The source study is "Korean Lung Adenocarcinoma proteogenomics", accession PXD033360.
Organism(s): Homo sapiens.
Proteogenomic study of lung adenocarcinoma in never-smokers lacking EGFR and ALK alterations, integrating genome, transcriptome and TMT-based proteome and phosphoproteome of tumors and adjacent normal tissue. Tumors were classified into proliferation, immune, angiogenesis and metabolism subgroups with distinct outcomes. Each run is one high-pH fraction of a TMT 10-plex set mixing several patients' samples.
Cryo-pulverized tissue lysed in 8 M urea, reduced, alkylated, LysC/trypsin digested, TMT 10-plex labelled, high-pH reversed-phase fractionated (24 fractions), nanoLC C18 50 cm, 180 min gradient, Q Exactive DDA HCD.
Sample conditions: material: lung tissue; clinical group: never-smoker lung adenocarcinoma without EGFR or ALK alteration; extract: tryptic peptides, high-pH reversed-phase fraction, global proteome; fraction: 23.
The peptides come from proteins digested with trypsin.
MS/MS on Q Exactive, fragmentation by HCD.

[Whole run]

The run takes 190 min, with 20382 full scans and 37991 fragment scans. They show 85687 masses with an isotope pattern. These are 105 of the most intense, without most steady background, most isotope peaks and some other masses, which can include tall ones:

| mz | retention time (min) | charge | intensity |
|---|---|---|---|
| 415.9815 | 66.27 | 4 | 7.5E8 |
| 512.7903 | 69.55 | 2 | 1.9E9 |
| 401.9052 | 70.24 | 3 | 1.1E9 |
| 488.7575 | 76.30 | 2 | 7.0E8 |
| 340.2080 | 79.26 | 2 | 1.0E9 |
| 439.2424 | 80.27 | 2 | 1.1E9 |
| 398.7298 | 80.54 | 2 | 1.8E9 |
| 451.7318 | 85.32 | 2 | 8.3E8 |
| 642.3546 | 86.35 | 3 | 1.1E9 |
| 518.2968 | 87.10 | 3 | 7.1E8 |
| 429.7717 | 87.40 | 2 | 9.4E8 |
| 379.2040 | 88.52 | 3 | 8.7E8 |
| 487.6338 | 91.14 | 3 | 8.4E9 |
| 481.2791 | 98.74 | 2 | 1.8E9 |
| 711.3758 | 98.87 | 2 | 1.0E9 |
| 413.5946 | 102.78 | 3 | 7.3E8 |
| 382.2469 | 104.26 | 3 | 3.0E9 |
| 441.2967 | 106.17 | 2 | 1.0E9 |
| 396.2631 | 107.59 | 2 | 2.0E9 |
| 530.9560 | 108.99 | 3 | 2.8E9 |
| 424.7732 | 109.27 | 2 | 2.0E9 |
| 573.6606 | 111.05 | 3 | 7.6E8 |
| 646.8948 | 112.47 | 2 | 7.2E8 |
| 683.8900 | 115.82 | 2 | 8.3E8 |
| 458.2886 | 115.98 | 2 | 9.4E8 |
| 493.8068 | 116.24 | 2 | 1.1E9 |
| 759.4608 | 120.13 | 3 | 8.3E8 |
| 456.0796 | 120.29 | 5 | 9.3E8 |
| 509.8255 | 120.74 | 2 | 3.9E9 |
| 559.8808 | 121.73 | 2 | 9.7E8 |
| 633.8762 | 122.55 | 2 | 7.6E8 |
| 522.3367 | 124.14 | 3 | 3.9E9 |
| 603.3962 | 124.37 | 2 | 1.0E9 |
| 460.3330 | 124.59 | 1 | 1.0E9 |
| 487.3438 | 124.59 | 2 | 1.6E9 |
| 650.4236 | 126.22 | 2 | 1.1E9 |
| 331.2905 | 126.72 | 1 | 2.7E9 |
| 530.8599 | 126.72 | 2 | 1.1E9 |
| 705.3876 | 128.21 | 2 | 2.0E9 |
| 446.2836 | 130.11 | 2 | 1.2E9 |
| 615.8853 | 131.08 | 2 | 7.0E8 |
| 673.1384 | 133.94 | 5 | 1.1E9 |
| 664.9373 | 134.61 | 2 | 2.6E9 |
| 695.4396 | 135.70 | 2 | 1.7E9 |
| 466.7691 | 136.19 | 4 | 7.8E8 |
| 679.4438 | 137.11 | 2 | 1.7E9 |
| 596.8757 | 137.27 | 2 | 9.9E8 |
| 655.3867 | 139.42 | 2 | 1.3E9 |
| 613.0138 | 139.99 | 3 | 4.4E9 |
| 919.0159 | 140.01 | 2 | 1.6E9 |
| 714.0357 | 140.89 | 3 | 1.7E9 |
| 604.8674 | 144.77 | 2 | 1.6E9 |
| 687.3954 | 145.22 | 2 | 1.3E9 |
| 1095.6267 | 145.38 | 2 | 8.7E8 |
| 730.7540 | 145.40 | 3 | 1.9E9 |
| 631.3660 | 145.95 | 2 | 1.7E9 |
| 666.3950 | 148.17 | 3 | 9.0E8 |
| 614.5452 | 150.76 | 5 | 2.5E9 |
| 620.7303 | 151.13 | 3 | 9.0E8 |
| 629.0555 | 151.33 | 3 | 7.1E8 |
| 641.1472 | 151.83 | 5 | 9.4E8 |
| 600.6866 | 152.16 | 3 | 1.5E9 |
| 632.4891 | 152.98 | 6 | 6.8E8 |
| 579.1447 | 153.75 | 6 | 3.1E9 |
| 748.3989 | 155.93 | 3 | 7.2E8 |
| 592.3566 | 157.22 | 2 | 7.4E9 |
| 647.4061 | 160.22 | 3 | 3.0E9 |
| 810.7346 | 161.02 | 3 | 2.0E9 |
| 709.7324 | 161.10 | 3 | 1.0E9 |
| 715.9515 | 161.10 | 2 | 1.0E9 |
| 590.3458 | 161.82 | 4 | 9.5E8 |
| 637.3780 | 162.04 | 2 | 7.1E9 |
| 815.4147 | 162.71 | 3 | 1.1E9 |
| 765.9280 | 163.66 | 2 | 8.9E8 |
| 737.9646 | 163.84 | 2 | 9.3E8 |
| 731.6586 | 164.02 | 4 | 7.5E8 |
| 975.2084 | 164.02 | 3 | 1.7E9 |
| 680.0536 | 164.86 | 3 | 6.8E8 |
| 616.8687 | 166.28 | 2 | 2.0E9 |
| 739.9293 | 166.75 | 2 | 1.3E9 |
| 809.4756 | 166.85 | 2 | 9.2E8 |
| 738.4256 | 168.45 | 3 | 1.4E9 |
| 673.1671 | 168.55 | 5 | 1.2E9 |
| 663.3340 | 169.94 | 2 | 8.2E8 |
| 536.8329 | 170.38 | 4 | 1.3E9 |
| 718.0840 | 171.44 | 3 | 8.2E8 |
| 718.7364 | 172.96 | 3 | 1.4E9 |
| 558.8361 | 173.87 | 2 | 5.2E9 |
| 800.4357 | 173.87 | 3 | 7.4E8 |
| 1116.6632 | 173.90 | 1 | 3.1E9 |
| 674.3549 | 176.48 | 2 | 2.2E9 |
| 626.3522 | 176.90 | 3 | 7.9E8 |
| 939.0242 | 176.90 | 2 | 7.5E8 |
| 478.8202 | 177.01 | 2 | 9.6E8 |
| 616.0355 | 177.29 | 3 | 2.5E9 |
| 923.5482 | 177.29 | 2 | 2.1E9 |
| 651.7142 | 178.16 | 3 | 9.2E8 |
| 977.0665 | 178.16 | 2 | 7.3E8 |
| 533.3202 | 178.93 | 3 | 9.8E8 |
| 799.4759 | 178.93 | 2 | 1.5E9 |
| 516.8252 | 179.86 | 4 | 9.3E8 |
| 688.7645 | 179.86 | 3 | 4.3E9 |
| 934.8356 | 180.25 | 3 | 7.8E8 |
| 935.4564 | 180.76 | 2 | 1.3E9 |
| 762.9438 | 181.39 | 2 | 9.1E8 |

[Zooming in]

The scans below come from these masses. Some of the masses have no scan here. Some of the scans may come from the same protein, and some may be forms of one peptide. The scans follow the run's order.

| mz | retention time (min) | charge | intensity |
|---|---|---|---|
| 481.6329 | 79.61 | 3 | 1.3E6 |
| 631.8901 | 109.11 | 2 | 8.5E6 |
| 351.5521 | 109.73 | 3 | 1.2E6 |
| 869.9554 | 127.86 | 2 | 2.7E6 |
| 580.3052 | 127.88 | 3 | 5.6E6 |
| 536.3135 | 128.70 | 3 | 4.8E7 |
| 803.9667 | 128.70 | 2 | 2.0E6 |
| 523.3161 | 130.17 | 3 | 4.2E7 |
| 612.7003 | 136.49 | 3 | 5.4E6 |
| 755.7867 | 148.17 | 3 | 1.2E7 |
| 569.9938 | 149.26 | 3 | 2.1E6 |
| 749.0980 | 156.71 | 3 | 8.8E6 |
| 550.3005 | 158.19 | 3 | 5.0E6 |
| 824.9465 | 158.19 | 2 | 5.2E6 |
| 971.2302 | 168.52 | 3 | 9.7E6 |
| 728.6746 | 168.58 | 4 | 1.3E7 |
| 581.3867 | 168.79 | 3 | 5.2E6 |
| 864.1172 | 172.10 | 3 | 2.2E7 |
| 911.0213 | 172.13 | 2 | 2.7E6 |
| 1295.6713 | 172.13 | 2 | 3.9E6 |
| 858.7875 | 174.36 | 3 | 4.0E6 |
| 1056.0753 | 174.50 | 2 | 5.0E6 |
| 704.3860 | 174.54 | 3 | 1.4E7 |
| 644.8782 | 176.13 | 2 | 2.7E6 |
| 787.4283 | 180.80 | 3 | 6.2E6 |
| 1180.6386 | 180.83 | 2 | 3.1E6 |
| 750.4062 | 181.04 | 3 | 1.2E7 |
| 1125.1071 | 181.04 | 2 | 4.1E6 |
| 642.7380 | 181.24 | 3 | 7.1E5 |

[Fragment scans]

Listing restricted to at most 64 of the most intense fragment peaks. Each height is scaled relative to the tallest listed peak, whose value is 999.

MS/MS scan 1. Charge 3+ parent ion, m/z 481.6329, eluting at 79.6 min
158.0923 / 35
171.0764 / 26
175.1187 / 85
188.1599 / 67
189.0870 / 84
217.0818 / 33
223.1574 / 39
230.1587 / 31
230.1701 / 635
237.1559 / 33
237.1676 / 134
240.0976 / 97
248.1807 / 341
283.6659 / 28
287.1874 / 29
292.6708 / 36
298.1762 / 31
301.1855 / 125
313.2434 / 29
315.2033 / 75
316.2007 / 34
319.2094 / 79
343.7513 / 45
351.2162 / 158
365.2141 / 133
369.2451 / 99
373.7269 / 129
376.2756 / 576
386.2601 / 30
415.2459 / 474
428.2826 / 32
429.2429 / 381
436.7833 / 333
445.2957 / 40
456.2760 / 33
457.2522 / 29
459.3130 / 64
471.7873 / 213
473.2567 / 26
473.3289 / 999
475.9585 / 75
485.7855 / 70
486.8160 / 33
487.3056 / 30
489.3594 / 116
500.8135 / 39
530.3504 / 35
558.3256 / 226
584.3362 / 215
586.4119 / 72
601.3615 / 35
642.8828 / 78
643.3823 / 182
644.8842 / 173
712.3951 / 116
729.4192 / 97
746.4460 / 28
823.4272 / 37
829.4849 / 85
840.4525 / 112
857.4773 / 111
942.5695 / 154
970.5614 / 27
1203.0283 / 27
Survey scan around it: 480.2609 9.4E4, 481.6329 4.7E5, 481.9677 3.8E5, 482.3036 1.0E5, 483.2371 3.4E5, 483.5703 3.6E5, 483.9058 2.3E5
Sequences that fit:
- (+229.16)-RSQQQLPK(+229.16)	firm
Matched peaks: cleaved tag = 230.1701, b2²⁺ = 237.1559, y2²⁺ = 237.1676, b3-NH3²⁺ = 292.6708, b3²⁺ = 301.1855, b4²⁺ = 365.2141, y1 = 376.2756, b5²⁺ = 429.2429, b2-NH3 = 456.2760, y2 = 473.3289, prec-NH3³⁺ = 475.9585, b6²⁺ = 485.7855, b3-NH3 = 584.3362, y3 = 586.4119, b3 = 601.3615, b4-NH3 = 712.3951, b4 = 729.4192, a5 = 829.4849, b5-NH3 = 840.4525, b5 = 857.4773, a6 = 942.5695, b6 = 970.5614

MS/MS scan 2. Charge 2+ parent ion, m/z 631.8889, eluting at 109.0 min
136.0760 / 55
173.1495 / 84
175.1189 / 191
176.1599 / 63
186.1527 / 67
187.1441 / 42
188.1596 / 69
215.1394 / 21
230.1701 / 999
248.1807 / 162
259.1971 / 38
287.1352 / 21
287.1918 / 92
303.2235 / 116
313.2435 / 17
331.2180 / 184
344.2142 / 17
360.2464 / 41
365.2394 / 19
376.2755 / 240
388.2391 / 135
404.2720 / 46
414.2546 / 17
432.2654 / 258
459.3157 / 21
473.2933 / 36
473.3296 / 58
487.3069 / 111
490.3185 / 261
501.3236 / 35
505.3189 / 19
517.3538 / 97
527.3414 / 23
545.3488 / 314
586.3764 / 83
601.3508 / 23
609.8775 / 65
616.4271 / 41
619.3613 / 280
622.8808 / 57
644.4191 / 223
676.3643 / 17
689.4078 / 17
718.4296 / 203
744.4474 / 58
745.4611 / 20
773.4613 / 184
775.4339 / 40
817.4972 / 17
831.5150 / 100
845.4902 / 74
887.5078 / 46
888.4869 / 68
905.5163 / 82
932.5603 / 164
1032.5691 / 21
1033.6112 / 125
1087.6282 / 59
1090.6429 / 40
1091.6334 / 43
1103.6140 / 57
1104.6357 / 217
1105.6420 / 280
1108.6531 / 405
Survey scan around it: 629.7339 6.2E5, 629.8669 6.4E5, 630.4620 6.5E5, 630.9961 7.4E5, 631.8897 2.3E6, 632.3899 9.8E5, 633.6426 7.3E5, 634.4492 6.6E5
Sequences that fit:
- (+229.16)-TTLVENK(+229.16)	firm
Matched peaks: internal TL-CO = 187.1441, internal TL = 215.1394, cleaved tag = 230.1701, a1 = 303.2235, b1 = 331.2180, y1 = 376.2755, a2 = 404.2720, b2-H2O = 414.2546, b2 = 432.2654, y2-NH3 = 473.2933, y2 = 490.3185, a3 = 517.3538, b3-H2O = 527.3414, b3 = 545.3488, y3-H2O = 601.3508, a4 = 616.4271, y3 = 619.3613, prec-H2O²⁺ = 622.8808, b4 = 644.4191, y4 = 718.4296, a5 = 745.4611, b5 = 773.4613, y5 = 831.5150, b6 = 887.5078, y6 = 932.5603

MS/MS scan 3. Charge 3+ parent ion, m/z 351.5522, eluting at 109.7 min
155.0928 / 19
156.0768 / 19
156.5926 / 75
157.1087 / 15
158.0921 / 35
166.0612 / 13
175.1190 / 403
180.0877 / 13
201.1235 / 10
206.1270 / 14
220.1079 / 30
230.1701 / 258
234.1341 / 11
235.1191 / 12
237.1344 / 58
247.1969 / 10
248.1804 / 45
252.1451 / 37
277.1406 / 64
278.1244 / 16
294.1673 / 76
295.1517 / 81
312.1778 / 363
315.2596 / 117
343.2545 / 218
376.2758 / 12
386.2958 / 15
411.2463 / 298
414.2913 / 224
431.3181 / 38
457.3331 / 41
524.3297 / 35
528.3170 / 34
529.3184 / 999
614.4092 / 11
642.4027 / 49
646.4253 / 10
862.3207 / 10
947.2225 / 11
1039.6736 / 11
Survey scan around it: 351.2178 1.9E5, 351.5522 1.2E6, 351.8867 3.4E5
Sequences that fit:
- (+229.16)-IADIVHR	firm
Matched peaks: y2²⁺ = 156.5926, y1-H2O = 157.1087, y1-NH3 = 158.0921, y1 = 175.1190, y3²⁺ = 206.1270, cleaved tag = 230.1701, internal VH = 237.1344, y2-H2O = 294.1673, y2-NH3 = 295.1517, y2 = 312.1778, a1 = 315.2596, b1 = 343.2545, a2 = 386.2958, y3 = 411.2463, b2 = 414.2913, y4 = 524.3297, b3 = 529.3184, a4 = 614.4092, b4 = 642.4027

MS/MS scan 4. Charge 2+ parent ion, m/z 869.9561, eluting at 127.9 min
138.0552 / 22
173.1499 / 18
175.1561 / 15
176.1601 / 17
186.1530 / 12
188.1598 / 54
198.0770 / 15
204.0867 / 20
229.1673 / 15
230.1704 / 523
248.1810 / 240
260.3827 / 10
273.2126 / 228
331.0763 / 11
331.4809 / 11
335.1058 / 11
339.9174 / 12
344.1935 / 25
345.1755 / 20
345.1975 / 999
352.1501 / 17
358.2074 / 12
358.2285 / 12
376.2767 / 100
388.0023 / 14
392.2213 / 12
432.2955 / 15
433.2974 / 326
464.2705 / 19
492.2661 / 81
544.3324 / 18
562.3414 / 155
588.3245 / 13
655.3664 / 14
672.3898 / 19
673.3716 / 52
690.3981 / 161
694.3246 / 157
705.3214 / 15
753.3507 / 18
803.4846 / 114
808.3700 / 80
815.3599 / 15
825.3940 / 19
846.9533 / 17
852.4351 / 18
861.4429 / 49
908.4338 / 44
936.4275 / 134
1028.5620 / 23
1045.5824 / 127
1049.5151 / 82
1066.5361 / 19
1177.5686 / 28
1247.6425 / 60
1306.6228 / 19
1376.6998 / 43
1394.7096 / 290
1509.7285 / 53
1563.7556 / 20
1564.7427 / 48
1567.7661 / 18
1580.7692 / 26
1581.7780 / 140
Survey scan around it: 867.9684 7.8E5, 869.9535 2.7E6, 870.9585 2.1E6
Sequences that fit:
- (+229.16)-N(+0.98)FSDNQLQEGK(+229.16)	firm
Matched peaks: cleaved tag = 230.1704, b1 = 345.1975, y1 = 376.2767, y2 = 433.2974, a2 = 464.2705, b2 = 492.2661, y3-H2O = 544.3324, y3 = 562.3414, y4-H2O = 672.3898, y4-NH3 = 673.3716, y4 = 690.3981, b4 = 694.3246, y5 = 803.4846, b5 = 808.3700, prec-NH3²⁺ = 861.4429, a6 = 908.4338, b6 = 936.4275, y7-NH3 = 1028.5620, y7 = 1045.5824, b7 = 1049.5151, b8 = 1177.5686, y9 = 1247.6425, b9 = 1306.6228, y10-H2O = 1376.6998, y10 = 1394.7096

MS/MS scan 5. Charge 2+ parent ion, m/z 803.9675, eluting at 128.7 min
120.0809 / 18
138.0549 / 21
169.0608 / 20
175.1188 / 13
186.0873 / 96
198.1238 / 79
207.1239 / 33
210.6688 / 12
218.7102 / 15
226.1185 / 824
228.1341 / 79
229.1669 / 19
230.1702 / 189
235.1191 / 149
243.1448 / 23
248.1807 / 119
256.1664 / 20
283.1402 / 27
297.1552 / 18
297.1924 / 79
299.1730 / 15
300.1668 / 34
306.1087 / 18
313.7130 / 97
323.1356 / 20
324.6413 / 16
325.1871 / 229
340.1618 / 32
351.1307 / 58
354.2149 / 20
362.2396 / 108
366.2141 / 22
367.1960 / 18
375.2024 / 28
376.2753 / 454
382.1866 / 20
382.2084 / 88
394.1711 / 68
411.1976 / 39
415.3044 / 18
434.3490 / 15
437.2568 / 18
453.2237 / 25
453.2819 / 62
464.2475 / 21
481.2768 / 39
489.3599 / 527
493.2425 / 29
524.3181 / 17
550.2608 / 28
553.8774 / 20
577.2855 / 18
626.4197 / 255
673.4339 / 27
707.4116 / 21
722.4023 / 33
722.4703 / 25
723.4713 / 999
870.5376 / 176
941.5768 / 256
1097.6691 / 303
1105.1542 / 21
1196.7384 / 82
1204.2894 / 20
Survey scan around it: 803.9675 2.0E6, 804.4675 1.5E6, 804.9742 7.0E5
Sequences that fit:
- ANPQVGVAFPHIK(+229.16)	firm
Matched peaks: F immonium = 120.0809, b2-NH3 = 169.0608, b2 = 186.0873, internal PQ-CO = 198.1238, internal PH-CO = 207.1239, internal PQ = 226.1185, internal QV = 228.1341, cleaved tag = 230.1702, internal PH = 235.1191, internal VGV = 256.1664, b3 = 283.1402, internal PQV = 325.1871, internal NPQ = 340.1618, internal GVAF = 375.2024, y1 = 376.2753, internal FPH = 382.1866, internal PQVG = 382.2084, b4-NH3 = 394.1711, b4 = 411.1976, internal AFPH = 453.2237, internal PQVGV = 481.2768, y2 = 489.3599, b5-NH3 = 493.2425, b6-NH3 = 550.2608, y3 = 626.4197, y4 = 723.4713, y5 = 870.5376, y6 = 941.5768, y8 = 1097.6691, y9 = 1196.7384

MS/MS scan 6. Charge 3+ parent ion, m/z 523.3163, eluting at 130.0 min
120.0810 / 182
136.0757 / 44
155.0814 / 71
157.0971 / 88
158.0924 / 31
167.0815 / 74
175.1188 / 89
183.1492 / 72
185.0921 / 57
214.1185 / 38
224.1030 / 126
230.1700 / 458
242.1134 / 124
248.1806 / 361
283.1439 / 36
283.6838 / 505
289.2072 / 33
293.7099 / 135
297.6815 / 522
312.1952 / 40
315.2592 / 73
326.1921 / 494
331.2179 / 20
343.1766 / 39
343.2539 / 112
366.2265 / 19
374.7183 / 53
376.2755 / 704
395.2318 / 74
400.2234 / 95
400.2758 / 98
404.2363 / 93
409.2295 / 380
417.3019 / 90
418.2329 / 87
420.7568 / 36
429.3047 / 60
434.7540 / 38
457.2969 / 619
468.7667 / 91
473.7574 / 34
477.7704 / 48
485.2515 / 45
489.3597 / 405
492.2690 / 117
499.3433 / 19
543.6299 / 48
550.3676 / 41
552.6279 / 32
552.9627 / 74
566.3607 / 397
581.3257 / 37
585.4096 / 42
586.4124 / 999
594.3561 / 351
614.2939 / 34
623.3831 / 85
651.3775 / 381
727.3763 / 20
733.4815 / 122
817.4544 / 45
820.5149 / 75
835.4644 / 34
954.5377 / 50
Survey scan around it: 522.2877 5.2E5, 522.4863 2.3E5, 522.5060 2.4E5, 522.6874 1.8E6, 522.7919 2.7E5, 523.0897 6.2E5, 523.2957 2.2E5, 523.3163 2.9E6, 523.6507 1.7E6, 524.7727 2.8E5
Sequences that fit:
- (+229.16)-LGGHGPSFPLK(+229.16)	firm
Matched peaks: F immonium = 120.0810, internal GP = 155.0814, internal PS-CO = 157.0971, internal PS-H2O = 167.0815, internal PS = 185.0921, internal GPS-H2O = 224.1030, cleaved tag = 230.1700, internal GPS = 242.1134, y3²⁺ = 293.7099, b4²⁺ = 297.6815, a1 = 315.2592, b5²⁺ = 326.1921, b1 = 343.2539, b6²⁺ = 374.7183, y1 = 376.2755, b2 = 400.2758, b7-H2O²⁺ = 409.2295, b7²⁺ = 418.2329, a3 = 429.3047, b3 = 457.2969, y2 = 489.3597, a4 = 566.3607, y3 = 586.4124, b4 = 594.3561, a5 = 623.3831, b5 = 651.3775, y4 = 733.4815, b7-H2O = 817.4544, y5 = 820.5149, b7 = 835.4644

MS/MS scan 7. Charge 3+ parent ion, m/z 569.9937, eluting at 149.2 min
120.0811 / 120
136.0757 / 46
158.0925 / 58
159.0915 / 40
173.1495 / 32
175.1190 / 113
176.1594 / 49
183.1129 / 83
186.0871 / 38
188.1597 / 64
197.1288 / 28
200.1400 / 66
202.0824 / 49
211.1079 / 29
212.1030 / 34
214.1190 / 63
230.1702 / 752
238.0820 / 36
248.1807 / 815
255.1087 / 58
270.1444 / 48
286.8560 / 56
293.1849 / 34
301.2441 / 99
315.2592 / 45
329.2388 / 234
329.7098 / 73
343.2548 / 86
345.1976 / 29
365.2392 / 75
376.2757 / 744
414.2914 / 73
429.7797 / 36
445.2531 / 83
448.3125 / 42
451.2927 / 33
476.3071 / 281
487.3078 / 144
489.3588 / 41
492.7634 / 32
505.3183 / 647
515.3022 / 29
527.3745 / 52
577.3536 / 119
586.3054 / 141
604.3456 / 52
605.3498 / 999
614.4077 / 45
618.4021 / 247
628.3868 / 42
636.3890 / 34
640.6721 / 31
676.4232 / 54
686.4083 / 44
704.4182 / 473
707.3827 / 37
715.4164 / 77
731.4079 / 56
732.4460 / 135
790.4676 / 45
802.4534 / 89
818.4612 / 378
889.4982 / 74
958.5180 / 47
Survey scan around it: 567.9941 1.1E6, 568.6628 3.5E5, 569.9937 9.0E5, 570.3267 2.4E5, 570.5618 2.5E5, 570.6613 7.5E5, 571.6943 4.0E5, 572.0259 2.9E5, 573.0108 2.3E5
Sequences that fit:
- (+229.16)-VFEVNASNLEK(+229.16)	firm
Matched peaks: F immonium = 120.0811, internal NA-CO = 158.0925, internal NA = 186.0871, internal SN = 202.0824, internal VN = 214.1190, cleaved tag = 230.1702, a1 = 301.2441, b1 = 329.2388, y1 = 376.2757, a2 = 448.3125, b2 = 476.3071, y2-H2O = 487.3078, y2 = 505.3183, a3 = 577.3536, b3 = 605.3498, y3 = 618.4021, a4 = 676.4232, b4-H2O = 686.4083, b4 = 704.4182, y4-NH3 = 715.4164, y4 = 732.4460, a5 = 790.4676, y5-NH3 = 802.4534, b5 = 818.4612, b6 = 889.4982, b7-H2O = 958.5180

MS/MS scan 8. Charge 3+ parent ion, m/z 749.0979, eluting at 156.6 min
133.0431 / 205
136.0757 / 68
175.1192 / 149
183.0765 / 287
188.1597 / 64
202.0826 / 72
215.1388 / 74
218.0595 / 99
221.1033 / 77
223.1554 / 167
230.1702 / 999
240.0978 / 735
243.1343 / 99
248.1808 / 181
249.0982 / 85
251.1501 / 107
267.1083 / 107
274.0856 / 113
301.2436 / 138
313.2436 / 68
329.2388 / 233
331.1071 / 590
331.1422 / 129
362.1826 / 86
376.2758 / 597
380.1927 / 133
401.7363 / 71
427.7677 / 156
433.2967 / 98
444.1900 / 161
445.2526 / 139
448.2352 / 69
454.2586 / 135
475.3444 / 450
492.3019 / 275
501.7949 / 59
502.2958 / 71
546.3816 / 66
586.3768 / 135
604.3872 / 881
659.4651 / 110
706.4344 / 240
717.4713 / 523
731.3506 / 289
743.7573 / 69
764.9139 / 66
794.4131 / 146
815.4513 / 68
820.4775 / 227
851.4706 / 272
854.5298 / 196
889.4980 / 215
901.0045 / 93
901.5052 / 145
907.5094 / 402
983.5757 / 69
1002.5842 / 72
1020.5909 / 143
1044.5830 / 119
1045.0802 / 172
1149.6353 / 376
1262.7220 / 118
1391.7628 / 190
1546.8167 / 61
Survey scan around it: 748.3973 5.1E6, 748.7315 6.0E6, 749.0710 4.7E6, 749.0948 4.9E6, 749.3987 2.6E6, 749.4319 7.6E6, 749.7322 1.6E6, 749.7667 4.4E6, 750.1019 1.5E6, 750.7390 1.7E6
Sequences that fit:
- (+229.16)-VYLTNSLELEHIEVK(+229.16)	firm
Matched peaks: Y immonium = 136.0757, internal NS = 202.0826, internal LT = 215.1388, internal HI-CO = 223.1554, cleaved tag = 230.1702, internal LE = 243.1343, internal EH-H2O = 249.0982, internal HI = 251.1501, internal EH = 267.1083, a1 = 301.2436, b1 = 329.2388, internal LEH-H2O = 362.1826, y1 = 376.2758, internal LEH = 380.1927, y5²⁺ = 427.7677, y2 = 475.3444, b2 = 492.3019, y3-H2O = 586.3768, y3 = 604.3872, b4 = 706.4344, y4 = 717.4713, b11²⁺ = 764.9139, b5 = 820.4775, y5 = 854.5298, b6-H2O = 889.4980, b6 = 907.5094, y6 = 983.5757, b7-H2O = 1002.5842, b7 = 1020.5909, b8 = 1149.6353, b9 = 1262.7220, b10 = 1391.7628

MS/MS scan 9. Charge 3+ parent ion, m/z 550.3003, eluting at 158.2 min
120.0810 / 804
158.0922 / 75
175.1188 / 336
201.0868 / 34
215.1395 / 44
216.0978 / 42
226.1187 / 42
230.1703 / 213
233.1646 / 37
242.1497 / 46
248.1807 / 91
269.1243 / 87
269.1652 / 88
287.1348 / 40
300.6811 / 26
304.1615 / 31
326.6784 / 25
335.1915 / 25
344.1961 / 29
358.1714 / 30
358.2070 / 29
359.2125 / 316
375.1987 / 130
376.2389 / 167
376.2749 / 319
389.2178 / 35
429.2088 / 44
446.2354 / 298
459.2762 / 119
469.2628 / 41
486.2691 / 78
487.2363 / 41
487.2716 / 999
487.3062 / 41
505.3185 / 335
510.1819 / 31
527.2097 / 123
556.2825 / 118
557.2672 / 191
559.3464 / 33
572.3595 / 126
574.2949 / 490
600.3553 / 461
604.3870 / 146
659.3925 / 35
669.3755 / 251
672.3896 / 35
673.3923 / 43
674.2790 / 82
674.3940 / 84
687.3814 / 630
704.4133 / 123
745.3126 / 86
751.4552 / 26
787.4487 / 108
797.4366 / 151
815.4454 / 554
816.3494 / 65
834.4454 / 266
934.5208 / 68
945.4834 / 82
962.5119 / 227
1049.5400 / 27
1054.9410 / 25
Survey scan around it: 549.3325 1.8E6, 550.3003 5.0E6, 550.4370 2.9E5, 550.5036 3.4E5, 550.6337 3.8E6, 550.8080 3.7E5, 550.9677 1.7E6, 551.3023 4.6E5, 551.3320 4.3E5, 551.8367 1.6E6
Sequences that fit:
- (+229.16)-EQISQFLQAAER	firm
Matched peaks: F immonium = 120.0810, y1-NH3 = 158.0922, y1 = 175.1188, internal AE = 201.0868, internal SQ = 216.0978, cleaved tag = 230.1703, internal QI = 242.1497, y2-NH3 = 287.1348, y2 = 304.1615, y6-H2O²⁺ = 335.1915, y6²⁺ = 344.1961, y3-NH3 = 358.1714, b1 = 359.2125, y3 = 375.1987, internal QFL = 389.2178, y4-NH3 = 429.2088, y4 = 446.2354, a2 = 459.2762, b2-H2O = 469.2628, b2 = 487.2716, y5-H2O = 556.2825, y5-NH3 = 557.2672, a3 = 572.3595, y5 = 574.2949, b3 = 600.3553, a4 = 659.3925, b4-H2O = 669.3755, b4 = 687.3814, a5 = 787.4487, b5-H2O = 797.4366, b5 = 815.4454, y7 = 834.4454, a6 = 934.5208, b6-NH3 = 945.4834, b6 = 962.5119, y9 = 1049.5400

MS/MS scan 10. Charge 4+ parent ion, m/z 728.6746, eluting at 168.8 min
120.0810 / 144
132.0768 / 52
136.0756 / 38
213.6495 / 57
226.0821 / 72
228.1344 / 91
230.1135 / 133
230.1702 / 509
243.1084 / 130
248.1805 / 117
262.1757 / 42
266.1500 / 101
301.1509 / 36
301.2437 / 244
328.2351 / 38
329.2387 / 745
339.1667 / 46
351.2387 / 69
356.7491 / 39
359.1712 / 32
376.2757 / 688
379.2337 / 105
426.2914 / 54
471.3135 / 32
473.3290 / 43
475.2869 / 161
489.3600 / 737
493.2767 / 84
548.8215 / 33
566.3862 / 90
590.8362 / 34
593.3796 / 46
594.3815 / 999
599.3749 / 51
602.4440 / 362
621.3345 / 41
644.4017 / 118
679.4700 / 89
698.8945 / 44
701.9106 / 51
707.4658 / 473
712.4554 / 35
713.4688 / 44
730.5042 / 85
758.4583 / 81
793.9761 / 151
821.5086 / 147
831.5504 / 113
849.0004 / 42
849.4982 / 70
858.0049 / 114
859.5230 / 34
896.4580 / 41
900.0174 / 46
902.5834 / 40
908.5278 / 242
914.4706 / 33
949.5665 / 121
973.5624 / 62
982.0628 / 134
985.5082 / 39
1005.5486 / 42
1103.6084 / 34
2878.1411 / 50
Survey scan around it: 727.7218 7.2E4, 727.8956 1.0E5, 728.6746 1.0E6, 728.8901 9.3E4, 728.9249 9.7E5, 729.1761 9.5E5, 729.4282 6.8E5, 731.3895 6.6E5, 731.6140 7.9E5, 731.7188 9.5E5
Sequences that fit:
- (+229.16)-VPPAINQFTQALDRQTATQLLK(+229.16)	firm
Matched peaks: F immonium = 120.0810, internal IN = 228.1344, internal TQ = 230.1135, cleaved tag = 230.1702, internal NQ = 243.1084, internal PPA = 266.1500, internal TQA = 301.1509, a1 = 301.2437, b1 = 329.2387, y1 = 376.2757, internal PPAI = 379.2337, b2 = 426.2914, y2 = 489.3600, internal PPAIN = 493.2767, a4 = 566.3862, b4 = 594.3815, y3 = 602.4440, internal PPAINQ = 621.3345, y9²⁺ = 644.4017, a5 = 679.4700, y10²⁺ = 701.9106, b5 = 707.4658, y4 = 730.5042, y11²⁺ = 758.4583, y12²⁺ = 793.9761, b6 = 821.5086, y5 = 831.5504, y13-H2O²⁺ = 849.0004, y13-NH3²⁺ = 849.4982, y13²⁺ = 858.0049, y14-NH3²⁺ = 900.0174, y6 = 902.5834, y14²⁺ = 908.5278, b7 = 949.5665, y15²⁺ = 982.0628, b16²⁺ = 1005.5486

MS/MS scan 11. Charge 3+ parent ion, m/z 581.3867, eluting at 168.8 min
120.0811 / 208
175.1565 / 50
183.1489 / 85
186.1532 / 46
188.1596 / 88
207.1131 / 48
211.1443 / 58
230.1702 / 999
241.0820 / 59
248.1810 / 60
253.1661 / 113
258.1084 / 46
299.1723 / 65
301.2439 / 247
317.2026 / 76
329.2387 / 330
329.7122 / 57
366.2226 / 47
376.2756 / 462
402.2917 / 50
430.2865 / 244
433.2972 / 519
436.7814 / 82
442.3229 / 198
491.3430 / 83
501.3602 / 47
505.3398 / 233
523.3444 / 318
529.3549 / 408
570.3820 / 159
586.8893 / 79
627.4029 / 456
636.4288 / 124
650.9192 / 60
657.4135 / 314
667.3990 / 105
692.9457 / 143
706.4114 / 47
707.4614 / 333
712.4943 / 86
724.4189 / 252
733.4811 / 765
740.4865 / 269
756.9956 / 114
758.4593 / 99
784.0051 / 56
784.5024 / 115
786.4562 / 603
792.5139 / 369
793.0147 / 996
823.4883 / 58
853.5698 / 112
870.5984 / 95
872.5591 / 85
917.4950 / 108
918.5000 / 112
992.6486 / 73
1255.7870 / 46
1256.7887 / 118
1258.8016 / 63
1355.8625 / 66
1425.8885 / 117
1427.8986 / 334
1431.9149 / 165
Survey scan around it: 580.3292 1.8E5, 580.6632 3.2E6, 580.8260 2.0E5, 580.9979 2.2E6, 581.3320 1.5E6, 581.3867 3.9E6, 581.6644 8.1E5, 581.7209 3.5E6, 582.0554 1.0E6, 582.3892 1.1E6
Sequences that fit:
- (+229.16)-VLQGLLRPLFK(+229.16)	firm
Matched peaks: F immonium = 120.0811, cleaved tag = 230.1702, internal LQG = 299.1723, a1 = 301.2439, b1 = 329.2387, y1 = 376.2756, y5-NH3²⁺ = 436.7814, b2 = 442.3229, b7²⁺ = 505.3398, y2 = 523.3444, b3 = 570.3820, y8²⁺ = 586.8893, b4 = 627.4029, y3 = 636.4288, y9²⁺ = 650.9192, y10²⁺ = 707.4614, a5 = 712.4943, y4 = 733.4811, b5 = 740.4865, b6 = 853.5698, y5-NH3 = 872.5591, b7-NH3 = 992.6486

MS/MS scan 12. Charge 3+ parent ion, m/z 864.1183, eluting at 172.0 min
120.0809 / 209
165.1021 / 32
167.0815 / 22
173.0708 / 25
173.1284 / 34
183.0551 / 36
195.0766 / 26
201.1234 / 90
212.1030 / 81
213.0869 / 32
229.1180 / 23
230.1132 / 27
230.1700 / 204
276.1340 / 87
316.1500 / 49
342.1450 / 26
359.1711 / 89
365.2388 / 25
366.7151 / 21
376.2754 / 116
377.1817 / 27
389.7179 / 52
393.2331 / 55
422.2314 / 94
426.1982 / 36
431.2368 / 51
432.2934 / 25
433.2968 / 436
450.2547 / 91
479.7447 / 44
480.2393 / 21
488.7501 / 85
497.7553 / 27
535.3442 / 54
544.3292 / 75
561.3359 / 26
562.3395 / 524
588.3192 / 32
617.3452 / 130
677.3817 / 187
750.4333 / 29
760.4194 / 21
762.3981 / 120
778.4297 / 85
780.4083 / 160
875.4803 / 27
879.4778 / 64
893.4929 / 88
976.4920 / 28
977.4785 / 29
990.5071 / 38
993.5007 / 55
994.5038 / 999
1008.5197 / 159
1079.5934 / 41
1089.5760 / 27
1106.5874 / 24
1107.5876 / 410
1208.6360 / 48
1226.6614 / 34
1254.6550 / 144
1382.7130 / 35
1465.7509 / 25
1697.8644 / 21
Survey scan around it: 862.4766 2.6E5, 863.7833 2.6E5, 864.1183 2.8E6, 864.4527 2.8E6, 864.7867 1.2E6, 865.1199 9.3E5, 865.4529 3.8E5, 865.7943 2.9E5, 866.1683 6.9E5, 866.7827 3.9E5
Sequences that fit:
- (+229.16)-YGINTTDIFQTVDLW(+31.99)EGK(+229.16)	good
Matched peaks: F immonium = 120.0809, internal TV-CO = 173.1284, internal TV = 201.1234, internal QT-H2O = 212.1030, internal DI = 229.1180, internal QT = 230.1132, cleaved tag = 230.1700, internal FQ = 276.1340, internal TVD = 316.1500, internal FQT-H2O = 359.1711, a1 = 365.2388, y1 = 376.2754, internal FQT = 377.1817, b1 = 393.2331, y2 = 433.2968, b2 = 450.2547, a3 = 535.3442, y3-H2O = 544.3292, y3 = 562.3395, b4 = 677.3817, a5 = 750.4333, b5-H2O = 760.4194, y4-H2O = 762.3981, b5 = 778.4297, y4 = 780.4083, y5-H2O = 875.4803, b6 = 879.4778, y5 = 893.4929, b7-H2O = 976.4920, b7-NH3 = 977.4785, y6-H2O = 990.5071, b7 = 994.5038, y6 = 1008.5197, a8 = 1079.5934, b8-H2O = 1089.5760, b8 = 1107.5876, y8 = 1208.6360, a9 = 1226.6614, b9 = 1254.6550, b10 = 1382.7130, b11-H2O = 1465.7509, b13 = 1697.8644

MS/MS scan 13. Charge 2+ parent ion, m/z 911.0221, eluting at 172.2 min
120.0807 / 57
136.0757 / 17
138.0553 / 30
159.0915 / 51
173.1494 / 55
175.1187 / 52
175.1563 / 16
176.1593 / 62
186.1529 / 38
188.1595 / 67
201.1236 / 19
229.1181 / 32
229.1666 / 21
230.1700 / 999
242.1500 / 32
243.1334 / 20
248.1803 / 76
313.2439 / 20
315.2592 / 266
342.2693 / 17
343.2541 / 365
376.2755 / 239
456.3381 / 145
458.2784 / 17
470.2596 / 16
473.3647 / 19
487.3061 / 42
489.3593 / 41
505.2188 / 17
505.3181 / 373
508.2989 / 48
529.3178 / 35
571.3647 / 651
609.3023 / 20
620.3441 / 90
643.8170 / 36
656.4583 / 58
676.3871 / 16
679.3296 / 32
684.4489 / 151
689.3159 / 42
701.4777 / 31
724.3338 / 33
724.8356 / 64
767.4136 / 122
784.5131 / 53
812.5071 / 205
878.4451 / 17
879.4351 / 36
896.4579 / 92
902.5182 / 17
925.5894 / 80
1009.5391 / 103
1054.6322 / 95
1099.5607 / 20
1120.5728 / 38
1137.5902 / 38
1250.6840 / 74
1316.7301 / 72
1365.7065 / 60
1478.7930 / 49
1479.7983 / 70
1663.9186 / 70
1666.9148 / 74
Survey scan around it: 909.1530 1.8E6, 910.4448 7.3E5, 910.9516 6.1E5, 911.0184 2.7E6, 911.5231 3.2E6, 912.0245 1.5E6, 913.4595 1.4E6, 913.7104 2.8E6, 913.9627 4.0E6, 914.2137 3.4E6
Sequences that fit:
- (+229.16)-ILDLQLEFDEK(+229.16)	firm
Matched peaks: F immonium = 120.0807, internal LD-CO = 201.1236, internal LD = 229.1181, cleaved tag = 230.1700, internal LQ = 242.1500, internal LE = 243.1334, a1 = 315.2592, b1 = 343.2541, y1 = 376.2755, b2 = 456.3381, internal LDLQ = 470.2596, y2-H2O = 487.3061, y2 = 505.3181, b3 = 571.3647, y3 = 620.3441, a4 = 656.4583, b4 = 684.4489, y4 = 767.4136, a5 = 784.5131, b5 = 812.5071, y5-H2O = 878.4451, y5-NH3 = 879.4351, y5 = 896.4579, prec-NH3²⁺ = 902.5182, b6 = 925.5894, y6 = 1009.5391, b7 = 1054.6322, y7-NH3 = 1120.5728, y7 = 1137.5902, y8 = 1250.6840, b9 = 1316.7301, y9 = 1365.7065, y10 = 1478.7930, y10 iso1 = 1479.7983

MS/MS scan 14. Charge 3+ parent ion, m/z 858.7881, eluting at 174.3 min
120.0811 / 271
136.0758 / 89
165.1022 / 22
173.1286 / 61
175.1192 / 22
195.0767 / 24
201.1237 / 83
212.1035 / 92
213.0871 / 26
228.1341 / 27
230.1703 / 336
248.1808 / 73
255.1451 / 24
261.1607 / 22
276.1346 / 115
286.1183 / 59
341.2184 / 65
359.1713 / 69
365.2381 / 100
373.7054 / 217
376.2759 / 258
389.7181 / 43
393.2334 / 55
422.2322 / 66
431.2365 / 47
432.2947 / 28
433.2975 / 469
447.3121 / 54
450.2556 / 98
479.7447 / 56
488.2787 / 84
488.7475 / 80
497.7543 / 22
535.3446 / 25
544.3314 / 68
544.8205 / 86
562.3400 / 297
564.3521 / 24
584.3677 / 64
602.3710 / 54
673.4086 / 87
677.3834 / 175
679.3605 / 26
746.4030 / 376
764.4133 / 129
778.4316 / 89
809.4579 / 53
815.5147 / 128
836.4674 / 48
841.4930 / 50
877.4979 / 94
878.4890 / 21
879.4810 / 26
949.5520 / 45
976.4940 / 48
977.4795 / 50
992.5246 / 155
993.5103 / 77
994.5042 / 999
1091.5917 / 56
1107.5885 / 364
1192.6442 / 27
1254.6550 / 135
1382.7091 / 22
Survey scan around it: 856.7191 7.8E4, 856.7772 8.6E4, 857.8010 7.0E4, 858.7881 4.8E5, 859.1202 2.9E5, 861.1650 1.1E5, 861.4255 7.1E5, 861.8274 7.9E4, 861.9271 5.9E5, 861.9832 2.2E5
Compared with scan 12, the neutral mass is about 15.99 Da lighter. Recurring here: that scan's b6, b7, b8, b9, b10, y1, y2 and y3. Moved by the same mass: scan 12's y4 to 764.4133, y5 to 877.4979, y6 to 992.5246, y8 to 1192.6442.
Sequences that fit:
- (+229.16)-YGINTTDIFQTVDLW(+15.99)EGK(+229.16)	good
Matched peaks: F immonium = 120.0811, Y immonium = 136.0758, internal TV-CO = 173.1286, internal TV = 201.1237, internal IN = 228.1341, cleaved tag = 230.1703, internal IF = 261.1607, internal FQ = 276.1346, a1 = 365.2381, y4-H2O²⁺ = 373.7054, y1 = 376.2759, b1 = 393.2334, y2 = 433.2975, b2 = 450.2556, a3 = 535.3446, y3-H2O = 544.3314, y3 = 562.3400, b4 = 677.3834, y4-H2O = 746.4030, y4 = 764.4133, b5 = 778.4316, y5 = 877.4979, b6 = 879.4810, b7-H2O = 976.4940, b7-NH3 = 977.4795, y6 = 992.5246, b7 = 994.5042, y7 = 1091.5917, b8 = 1107.5885, y8 = 1192.6442, b9 = 1254.6550, b10 = 1382.7091

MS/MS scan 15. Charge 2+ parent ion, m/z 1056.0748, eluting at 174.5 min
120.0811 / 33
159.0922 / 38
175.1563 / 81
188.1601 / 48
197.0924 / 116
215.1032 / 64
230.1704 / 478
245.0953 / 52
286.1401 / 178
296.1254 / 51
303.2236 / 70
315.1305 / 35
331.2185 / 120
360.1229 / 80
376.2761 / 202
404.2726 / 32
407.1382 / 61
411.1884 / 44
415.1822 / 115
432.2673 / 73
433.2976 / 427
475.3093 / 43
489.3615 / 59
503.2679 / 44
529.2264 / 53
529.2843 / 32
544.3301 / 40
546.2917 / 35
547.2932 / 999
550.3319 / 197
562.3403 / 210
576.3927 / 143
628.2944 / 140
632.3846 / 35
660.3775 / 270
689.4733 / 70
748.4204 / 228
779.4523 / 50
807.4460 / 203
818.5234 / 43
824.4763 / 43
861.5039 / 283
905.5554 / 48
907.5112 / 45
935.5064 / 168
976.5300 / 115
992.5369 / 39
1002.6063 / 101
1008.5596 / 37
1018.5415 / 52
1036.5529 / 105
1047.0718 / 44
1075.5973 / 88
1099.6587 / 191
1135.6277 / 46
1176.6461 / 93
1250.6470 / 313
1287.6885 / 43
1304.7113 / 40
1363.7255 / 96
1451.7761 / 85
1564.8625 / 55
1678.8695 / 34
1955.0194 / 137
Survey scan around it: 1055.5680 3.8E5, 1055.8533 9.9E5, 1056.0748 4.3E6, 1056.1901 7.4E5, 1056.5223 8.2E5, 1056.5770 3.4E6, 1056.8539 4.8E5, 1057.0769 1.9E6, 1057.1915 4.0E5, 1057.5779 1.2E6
Compared with scan 14, this peptide measures about 463.21 Da lighter. Shared peaks include that scan's y1, y2 and y3.
Sequences that fit:
- (+229.16)-TTDIFQTVDLWEGK(+229.16)	firm
Matched peaks: F immonium = 120.0811, W immonium = 159.0922, internal VD = 215.1032, cleaved tag = 230.1704, a1 = 303.2236, b1 = 331.2185, y1 = 376.2761, a2 = 404.2726, b2 = 432.2673, y2 = 433.2976, b3-H2O = 529.2843, y3-H2O = 544.3301, b3 = 547.2932, y3 = 562.3403, a4 = 632.3846, b4 = 660.3775, y4 = 748.4204, a5 = 779.4523, b5 = 807.4460, y5 = 861.5039, a6 = 907.5112, b6 = 935.5064, y6 = 976.5300, a7 = 1008.5596, b7-H2O = 1018.5415, b7 = 1036.5529, prec-H2O²⁺ = 1047.0718, y7 = 1075.5973, b8 = 1135.6277, y8 = 1176.6461, b9 = 1250.6470, y9-NH3 = 1287.6885, y9 = 1304.7113, b10 = 1363.7255, y10 = 1451.7761, y11 = 1564.8625, b12 = 1678.8695

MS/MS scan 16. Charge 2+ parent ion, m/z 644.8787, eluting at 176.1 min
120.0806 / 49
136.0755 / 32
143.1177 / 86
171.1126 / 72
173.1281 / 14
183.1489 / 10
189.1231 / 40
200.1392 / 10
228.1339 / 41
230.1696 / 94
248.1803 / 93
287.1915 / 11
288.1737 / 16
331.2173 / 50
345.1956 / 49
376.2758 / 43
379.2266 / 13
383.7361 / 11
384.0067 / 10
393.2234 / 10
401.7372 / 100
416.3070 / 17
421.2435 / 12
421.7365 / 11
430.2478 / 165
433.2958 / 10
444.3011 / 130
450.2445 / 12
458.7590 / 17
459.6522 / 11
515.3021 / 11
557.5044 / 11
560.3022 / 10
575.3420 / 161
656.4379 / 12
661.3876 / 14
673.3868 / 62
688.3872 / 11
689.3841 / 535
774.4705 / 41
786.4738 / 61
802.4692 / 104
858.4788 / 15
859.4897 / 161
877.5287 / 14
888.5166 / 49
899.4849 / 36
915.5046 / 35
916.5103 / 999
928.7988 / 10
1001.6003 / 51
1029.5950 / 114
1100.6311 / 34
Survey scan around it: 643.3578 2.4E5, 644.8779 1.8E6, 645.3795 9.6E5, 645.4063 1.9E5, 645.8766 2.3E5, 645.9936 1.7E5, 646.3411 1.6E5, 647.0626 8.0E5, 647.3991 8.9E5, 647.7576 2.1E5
Sequences that fit:
- (+229.16)-TLMNLGGLAVA	firm
Matched peaks: y2-H2O = 171.1126, y2 = 189.1231, internal NL-CO = 200.1392, internal NL = 228.1339, cleaved tag = 230.1696, b1 = 331.2173, a2 = 416.3070, b2 = 444.3011, b3 = 575.3420, a4 = 661.3876, b4 = 689.3841, a5 = 774.4705, b5 = 802.4692, b6 = 859.4897, a7 = 888.5166, b7-NH3 = 899.4849, b7 = 916.5103, a8 = 1001.6003, b8 = 1029.5950, b9 = 1100.6311

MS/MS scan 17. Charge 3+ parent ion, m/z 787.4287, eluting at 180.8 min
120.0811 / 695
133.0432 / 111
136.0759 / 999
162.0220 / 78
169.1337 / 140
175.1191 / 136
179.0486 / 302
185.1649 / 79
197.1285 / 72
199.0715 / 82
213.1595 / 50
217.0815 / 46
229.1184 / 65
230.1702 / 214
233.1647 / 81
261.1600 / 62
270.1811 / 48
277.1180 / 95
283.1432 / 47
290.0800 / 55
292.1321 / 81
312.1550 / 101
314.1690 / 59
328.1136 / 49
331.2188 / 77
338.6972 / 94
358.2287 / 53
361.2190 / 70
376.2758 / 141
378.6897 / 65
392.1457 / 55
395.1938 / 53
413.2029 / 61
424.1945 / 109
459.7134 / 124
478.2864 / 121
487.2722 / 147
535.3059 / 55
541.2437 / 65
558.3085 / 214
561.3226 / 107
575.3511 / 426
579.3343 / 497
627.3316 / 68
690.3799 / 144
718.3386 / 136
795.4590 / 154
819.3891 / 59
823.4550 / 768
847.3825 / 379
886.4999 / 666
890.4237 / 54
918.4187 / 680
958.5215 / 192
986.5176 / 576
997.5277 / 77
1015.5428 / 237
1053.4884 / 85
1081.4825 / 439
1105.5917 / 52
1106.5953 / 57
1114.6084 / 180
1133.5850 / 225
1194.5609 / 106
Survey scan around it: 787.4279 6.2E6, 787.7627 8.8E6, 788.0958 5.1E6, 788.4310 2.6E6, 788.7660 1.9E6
Sequences that fit:
- (+229.16)-TFTPFYFLVEPVDTLSVR	firm
Matched peaks: F immonium = 120.0811, Y immonium = 136.0759, internal PV-CO = 169.1337, y1 = 175.1191, internal LV-CO = 185.1649, internal PV = 197.1285, internal DT-H2O = 199.0715, internal LV = 213.1595, internal DT = 217.0815, internal VE = 229.1184, cleaved tag = 230.1702, internal FL-CO = 233.1647, internal FL = 261.1600, internal PVD = 312.1550, b1 = 331.2188, y3 = 361.2190, internal PVDT = 413.2029, b2 = 478.2864, b3-H2O = 561.3226, y5 = 575.3511, b3 = 579.3343, y6 = 690.3799, a5 = 795.4590, b5 = 823.4550, y8 = 886.4999, a6 = 958.5215, b6 = 986.5176, y9-H2O = 997.5277, y9 = 1015.5428, a7 = 1105.5917, a7 iso1 = 1106.5953, y10 = 1114.6084, b7 = 1133.5850

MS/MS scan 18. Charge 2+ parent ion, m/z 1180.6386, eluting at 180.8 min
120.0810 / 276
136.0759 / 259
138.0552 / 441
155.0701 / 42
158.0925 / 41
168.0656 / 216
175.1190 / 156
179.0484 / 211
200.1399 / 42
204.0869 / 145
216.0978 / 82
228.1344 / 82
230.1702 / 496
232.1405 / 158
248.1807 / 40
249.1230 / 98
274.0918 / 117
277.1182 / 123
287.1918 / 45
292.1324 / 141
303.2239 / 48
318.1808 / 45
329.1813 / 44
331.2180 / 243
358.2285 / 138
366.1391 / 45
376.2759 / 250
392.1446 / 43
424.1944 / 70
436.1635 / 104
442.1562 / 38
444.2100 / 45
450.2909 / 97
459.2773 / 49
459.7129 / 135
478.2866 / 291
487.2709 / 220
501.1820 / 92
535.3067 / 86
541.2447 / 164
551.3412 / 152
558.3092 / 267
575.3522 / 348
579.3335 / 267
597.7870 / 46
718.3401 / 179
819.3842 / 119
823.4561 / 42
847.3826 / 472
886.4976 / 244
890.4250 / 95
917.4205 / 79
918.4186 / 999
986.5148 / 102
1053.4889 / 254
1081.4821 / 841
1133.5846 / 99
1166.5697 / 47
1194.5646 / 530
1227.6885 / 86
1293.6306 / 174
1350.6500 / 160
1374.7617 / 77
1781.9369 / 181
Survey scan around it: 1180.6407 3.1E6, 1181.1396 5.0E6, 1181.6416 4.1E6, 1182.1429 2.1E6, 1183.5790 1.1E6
The same neutral mass as scan 17, in a different charge state and at about the same time. The peaks in common include scan 17's b2, b3, b5, b6, b7, y1, y5 and y8.
Sequences that fit:
- (+229.16)-TFTPFYFLVEPVDTLSVR	firm
Matched peaks: F immonium = 120.0810, Y immonium = 136.0759, y1-NH3 = 158.0925, y1 = 175.1190, cleaved tag = 230.1702, a1 = 303.2239, b1 = 331.2180, a2 = 450.2909, b2 = 478.2866, a3 = 551.3412, y5 = 575.3522, b3 = 579.3335, b5 = 823.4561, y8 = 886.4976, b6 = 986.5148, b7 = 1133.5846, y11 = 1227.6885, y12 = 1374.7617, y15 = 1781.9369

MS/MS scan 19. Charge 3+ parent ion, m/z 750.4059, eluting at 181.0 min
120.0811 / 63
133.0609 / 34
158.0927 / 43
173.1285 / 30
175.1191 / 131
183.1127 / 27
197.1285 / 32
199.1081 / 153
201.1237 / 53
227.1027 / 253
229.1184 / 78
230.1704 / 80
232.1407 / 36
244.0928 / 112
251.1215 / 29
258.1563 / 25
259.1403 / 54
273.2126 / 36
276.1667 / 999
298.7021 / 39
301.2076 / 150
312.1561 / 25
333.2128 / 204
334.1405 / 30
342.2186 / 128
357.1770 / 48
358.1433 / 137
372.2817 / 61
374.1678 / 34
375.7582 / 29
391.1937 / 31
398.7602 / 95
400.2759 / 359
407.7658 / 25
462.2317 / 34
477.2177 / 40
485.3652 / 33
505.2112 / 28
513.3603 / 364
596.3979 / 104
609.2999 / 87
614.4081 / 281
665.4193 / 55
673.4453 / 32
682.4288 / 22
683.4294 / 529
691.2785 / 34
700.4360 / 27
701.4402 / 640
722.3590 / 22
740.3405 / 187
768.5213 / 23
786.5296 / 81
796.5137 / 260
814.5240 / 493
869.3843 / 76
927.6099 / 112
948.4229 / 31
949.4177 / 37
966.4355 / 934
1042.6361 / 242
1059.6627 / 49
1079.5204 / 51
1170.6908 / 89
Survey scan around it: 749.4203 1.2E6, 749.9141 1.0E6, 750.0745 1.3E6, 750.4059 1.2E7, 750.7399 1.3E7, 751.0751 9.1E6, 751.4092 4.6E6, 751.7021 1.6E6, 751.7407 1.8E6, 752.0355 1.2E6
Sequences that fit:
- (+229.16)-AVITSLLDQIPEMFADTR	firm
Matched peaks: F immonium = 120.0811, y1-NH3 = 158.0927, internal SL-CO = 173.1285, y1 = 175.1191, internal SL-H2O = 183.1127, internal PE-CO = 199.1081, internal SL = 201.1237, internal PE = 227.1027, internal LD = 229.1184, cleaved tag = 230.1704, internal DQ = 244.0928, y2-H2O = 258.1563, y2-NH3 = 259.1403, a1 = 273.2126, y2 = 276.1667, b1 = 301.2076, internal FAD = 334.1405, internal LDQ = 357.1770, internal PEM = 358.1433, a2 = 372.2817, y3-NH3 = 374.1678, y3 = 391.1937, b2 = 400.2759, y4 = 462.2317, a3 = 485.3652, internal PEMF = 505.2112, b3 = 513.3603, b4-H2O = 596.3979, y5 = 609.2999, b4 = 614.4081, a5 = 673.4453, b5-H2O = 683.4294, internal PEMFAD = 691.2785, b5 = 701.4402, y6 = 740.3405, a6 = 786.5296, b6-H2O = 796.5137, b6 = 814.5240, y7 = 869.3843, b7 = 927.6099, y8-H2O = 948.4229, y8-NH3 = 949.4177, y8 = 966.4355, b8 = 1042.6361, y9 = 1079.5204, b9 = 1170.6908

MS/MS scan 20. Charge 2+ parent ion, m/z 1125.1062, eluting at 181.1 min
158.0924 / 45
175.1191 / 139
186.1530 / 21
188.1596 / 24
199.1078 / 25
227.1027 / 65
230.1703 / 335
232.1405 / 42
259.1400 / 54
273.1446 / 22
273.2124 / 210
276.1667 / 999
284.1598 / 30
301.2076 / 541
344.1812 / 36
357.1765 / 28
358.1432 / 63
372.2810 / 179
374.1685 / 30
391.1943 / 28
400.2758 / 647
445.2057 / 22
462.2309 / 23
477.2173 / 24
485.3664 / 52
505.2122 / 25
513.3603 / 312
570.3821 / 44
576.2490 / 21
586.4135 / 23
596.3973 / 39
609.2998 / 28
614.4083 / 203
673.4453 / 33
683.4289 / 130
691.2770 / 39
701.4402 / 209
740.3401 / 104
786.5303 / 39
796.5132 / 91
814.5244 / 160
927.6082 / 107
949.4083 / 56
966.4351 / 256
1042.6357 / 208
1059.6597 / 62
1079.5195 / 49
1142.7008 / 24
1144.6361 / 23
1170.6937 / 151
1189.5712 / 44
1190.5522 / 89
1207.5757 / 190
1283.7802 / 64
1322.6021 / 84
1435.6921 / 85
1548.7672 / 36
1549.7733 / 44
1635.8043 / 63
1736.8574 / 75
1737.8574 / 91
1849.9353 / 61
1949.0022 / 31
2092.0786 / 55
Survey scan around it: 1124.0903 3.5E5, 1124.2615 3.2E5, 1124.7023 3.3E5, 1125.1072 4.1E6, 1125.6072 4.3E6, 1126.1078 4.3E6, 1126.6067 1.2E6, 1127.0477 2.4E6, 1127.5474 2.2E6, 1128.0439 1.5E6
The same neutral mass as scan 19, at another charge and at about the same time. The peaks in common include that scan's y1, y2, y3, y4, y5, y6, y8 and y9.
Sequences that fit:
- (+229.16)-AVITSLLDQIPEMFADTR	firm
Matched peaks: y1-NH3 = 158.0924, y1 = 175.1191, internal PE-CO = 199.1078, internal PE = 227.1027, cleaved tag = 230.1703, y2-NH3 = 259.1400, a1 = 273.2124, y2 = 276.1667, b1 = 301.2076, internal LDQ = 357.1765, internal PEM = 358.1432, a2 = 372.2810, y3-NH3 = 374.1685, y3 = 391.1943, b2 = 400.2758, y4-NH3 = 445.2057, y4 = 462.2309, a3 = 485.3664, internal PEMF = 505.2122, b3 = 513.3603, internal PEMFA = 576.2490, a4 = 586.4135, b4-H2O = 596.3973, y5 = 609.2998, b4 = 614.4083, a5 = 673.4453, b5-H2O = 683.4289, internal PEMFAD = 691.2770, b5 = 701.4402, y6 = 740.3401, a6 = 786.5303, b6-H2O = 796.5132, b6 = 814.5244, b7 = 927.6082, y8-NH3 = 949.4083, y8 = 966.4351, b8 = 1042.6357, y9 = 1079.5195, a9 = 1142.7008, b9 = 1170.6937, y10-H2O = 1189.5712, y10-NH3 = 1190.5522, y10 = 1207.5757, b10 = 1283.7802, y11 = 1322.6021, y12 = 1435.6921, y13 = 1548.7672, y13 iso1 = 1549.7733, y14 = 1635.8043, y15 = 1736.8574, y15 iso1 = 1737.8574, y16 = 1849.9353, y17 = 1949.0022

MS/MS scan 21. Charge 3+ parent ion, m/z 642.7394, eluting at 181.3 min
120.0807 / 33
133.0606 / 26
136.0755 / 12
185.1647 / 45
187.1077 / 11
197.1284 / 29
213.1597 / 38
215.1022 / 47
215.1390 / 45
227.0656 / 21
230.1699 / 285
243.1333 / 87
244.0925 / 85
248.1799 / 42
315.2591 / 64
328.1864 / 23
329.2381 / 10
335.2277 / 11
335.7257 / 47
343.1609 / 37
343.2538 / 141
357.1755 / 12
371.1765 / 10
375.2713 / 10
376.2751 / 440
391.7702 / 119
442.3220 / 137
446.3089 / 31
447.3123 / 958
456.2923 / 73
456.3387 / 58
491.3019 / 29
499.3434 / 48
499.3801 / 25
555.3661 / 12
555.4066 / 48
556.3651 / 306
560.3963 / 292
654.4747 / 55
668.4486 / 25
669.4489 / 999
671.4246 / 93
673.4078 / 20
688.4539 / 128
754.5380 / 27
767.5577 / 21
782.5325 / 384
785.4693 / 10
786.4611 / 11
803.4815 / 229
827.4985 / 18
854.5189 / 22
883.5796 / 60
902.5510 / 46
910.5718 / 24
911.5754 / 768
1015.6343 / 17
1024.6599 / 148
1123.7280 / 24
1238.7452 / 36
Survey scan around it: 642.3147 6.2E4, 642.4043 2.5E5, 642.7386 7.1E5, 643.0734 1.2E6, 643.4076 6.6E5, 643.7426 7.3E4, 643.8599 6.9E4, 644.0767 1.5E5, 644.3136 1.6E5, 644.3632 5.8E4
Sequences that fit:
- (+229.16)-IVGGLIELVDQLAK(+229.16)	firm
Matched peaks: internal LV-CO = 185.1647, internal VD-CO = 187.1077, internal LV = 213.1597, internal VD = 215.1022, internal IE-CO = 215.1390, cleaved tag = 230.1699, internal IE = 243.1333, internal DQ = 244.0925, a1 = 315.2591, internal LVD = 328.1864, internal VDQ = 343.1609, b1 = 343.2538, internal DQL = 357.1755, y1 = 376.2751, b2 = 442.3220, y2 = 447.3123, b3 = 499.3434, b4 = 556.3651, y3 = 560.3963, b5 = 669.4489, y4-NH3 = 671.4246, y4 = 688.4539, a6 = 754.5380, b6 = 782.5325, y5-H2O = 785.4693, y5-NH3 = 786.4611, y5 = 803.4815, a7 = 883.5796, y6 = 902.5510, b7 = 911.5754, y7 = 1015.6343, b8 = 1024.6599, b9 = 1123.7280, b10 = 1238.7452

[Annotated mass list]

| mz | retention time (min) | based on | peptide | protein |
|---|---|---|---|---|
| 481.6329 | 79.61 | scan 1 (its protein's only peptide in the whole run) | (+229.16)-RSQQQLPK(+229.16) | CRTC2 (rests on one peptide) |
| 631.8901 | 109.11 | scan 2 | (+229.16)-TTLVENK(+229.16) | RPL7A |
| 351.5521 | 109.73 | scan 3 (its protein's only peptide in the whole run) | (+229.16)-IADIVHR | FASTKD1 (rests on one peptide) |
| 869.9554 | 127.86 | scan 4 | (+229.16)-N(+0.98)FSDNQLQEGK(+229.16) | TAGLN2 |
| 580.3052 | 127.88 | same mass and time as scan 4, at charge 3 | (+229.16)-N(+0.98)FSDNQLQEGK(+229.16) | TAGLN2 |
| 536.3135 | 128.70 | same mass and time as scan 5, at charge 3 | ANPQVGVAFPHIK(+229.16) | XRCC5 |
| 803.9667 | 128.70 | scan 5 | ANPQVGVAFPHIK(+229.16) | XRCC5 |
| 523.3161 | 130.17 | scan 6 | (+229.16)-LGGHGPSFPLK(+229.16) | XRCC5 |
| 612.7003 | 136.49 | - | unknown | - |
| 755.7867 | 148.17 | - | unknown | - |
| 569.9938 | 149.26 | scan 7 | (+229.16)-VFEVNASNLEK(+229.16) | LARS1 |
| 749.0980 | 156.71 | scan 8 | (+229.16)-VYLTNSLELEHIEVK(+229.16) | LARS1 |
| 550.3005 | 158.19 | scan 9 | (+229.16)-EQISQFLQAAER | TAGLN2 |
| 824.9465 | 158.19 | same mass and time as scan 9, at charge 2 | (+229.16)-EQISQFLQAAER | TAGLN2 |
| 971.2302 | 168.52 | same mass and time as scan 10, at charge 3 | (+229.16)-VPPAINQFTQALDRQTATQLLK(+229.16) | RPL7A |
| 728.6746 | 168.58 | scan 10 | (+229.16)-VPPAINQFTQALDRQTATQLLK(+229.16) | RPL7A |
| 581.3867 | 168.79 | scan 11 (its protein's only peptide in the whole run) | (+229.16)-VLQGLLRPLFK(+229.16) | MUC16 (rests on one peptide) |
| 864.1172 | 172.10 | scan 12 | (+229.16)-YGINTTDIFQTVDLW(+31.99)EGK(+229.16) | TAGLN2 |
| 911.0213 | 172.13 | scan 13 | (+229.16)-ILDLQLEFDEK(+229.16) | LARS1 |
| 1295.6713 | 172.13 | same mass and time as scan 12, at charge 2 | (+229.16)-YGINTTDIFQTVDLW(+31.99)EGK(+229.16) | TAGLN2 |
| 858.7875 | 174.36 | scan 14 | (+229.16)-YGINTTDIFQTVDLW(+15.99)EGK(+229.16) | TAGLN2 |
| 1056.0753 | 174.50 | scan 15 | (+229.16)-TTDIFQTVDLWEGK(+229.16) | TAGLN2 (or a close relative) |
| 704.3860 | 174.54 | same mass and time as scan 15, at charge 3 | (+229.16)-TTDIFQTVDLWEGK(+229.16) | TAGLN2 (or a close relative) |
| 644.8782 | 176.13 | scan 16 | (+229.16)-TLMNLGGLAVA | TAGLN2 |
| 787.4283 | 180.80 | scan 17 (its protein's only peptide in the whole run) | (+229.16)-TFTPFYFLVEPVDTLSVR | NEO1 (rests on one peptide) |
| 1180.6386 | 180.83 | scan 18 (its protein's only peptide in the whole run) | (+229.16)-TFTPFYFLVEPVDTLSVR | NEO1 (rests on one peptide) |
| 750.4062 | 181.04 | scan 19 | (+229.16)-AVITSLLDQIPEMFADTR | SEC24C |
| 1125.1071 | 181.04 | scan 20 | (+229.16)-AVITSLLDQIPEMFADTR | SEC24C |
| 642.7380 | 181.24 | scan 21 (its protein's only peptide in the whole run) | (+229.16)-IVGGLIELVDQLAK(+229.16) | IFT20 (rests on one peptide) |

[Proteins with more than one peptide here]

- Scans 2 and 10: 2 peptides of Large ribosomal subunit protein eL8 (RPL7A, P62424). These scans cover residues 76-97 and 144-150 of its 266 residues.
- Scans 4, 9, 12, 14, 15 and 16: 5 peptides of Transgelin-2 (TAGLN2, P37802). These scans cover residues 91-120, 128-138 and 161-171 of its 199 residues. 1 of the peptides could also come from a close relative.
- Scans 5 and 6: 2 peptides of X-ray repair cross-complementing protein 5 (XRCC5, P13010). These scans cover residues 185-195 and 401-413 of its 732 residues.
- Scans 7, 8 and 13: 3 peptides of Leucine--tRNA ligase, cytoplasmic (LARS1, Q9P2J5). These scans cover residues 29-39, 1007-1017 and 1025-1039 of its 1176 residues.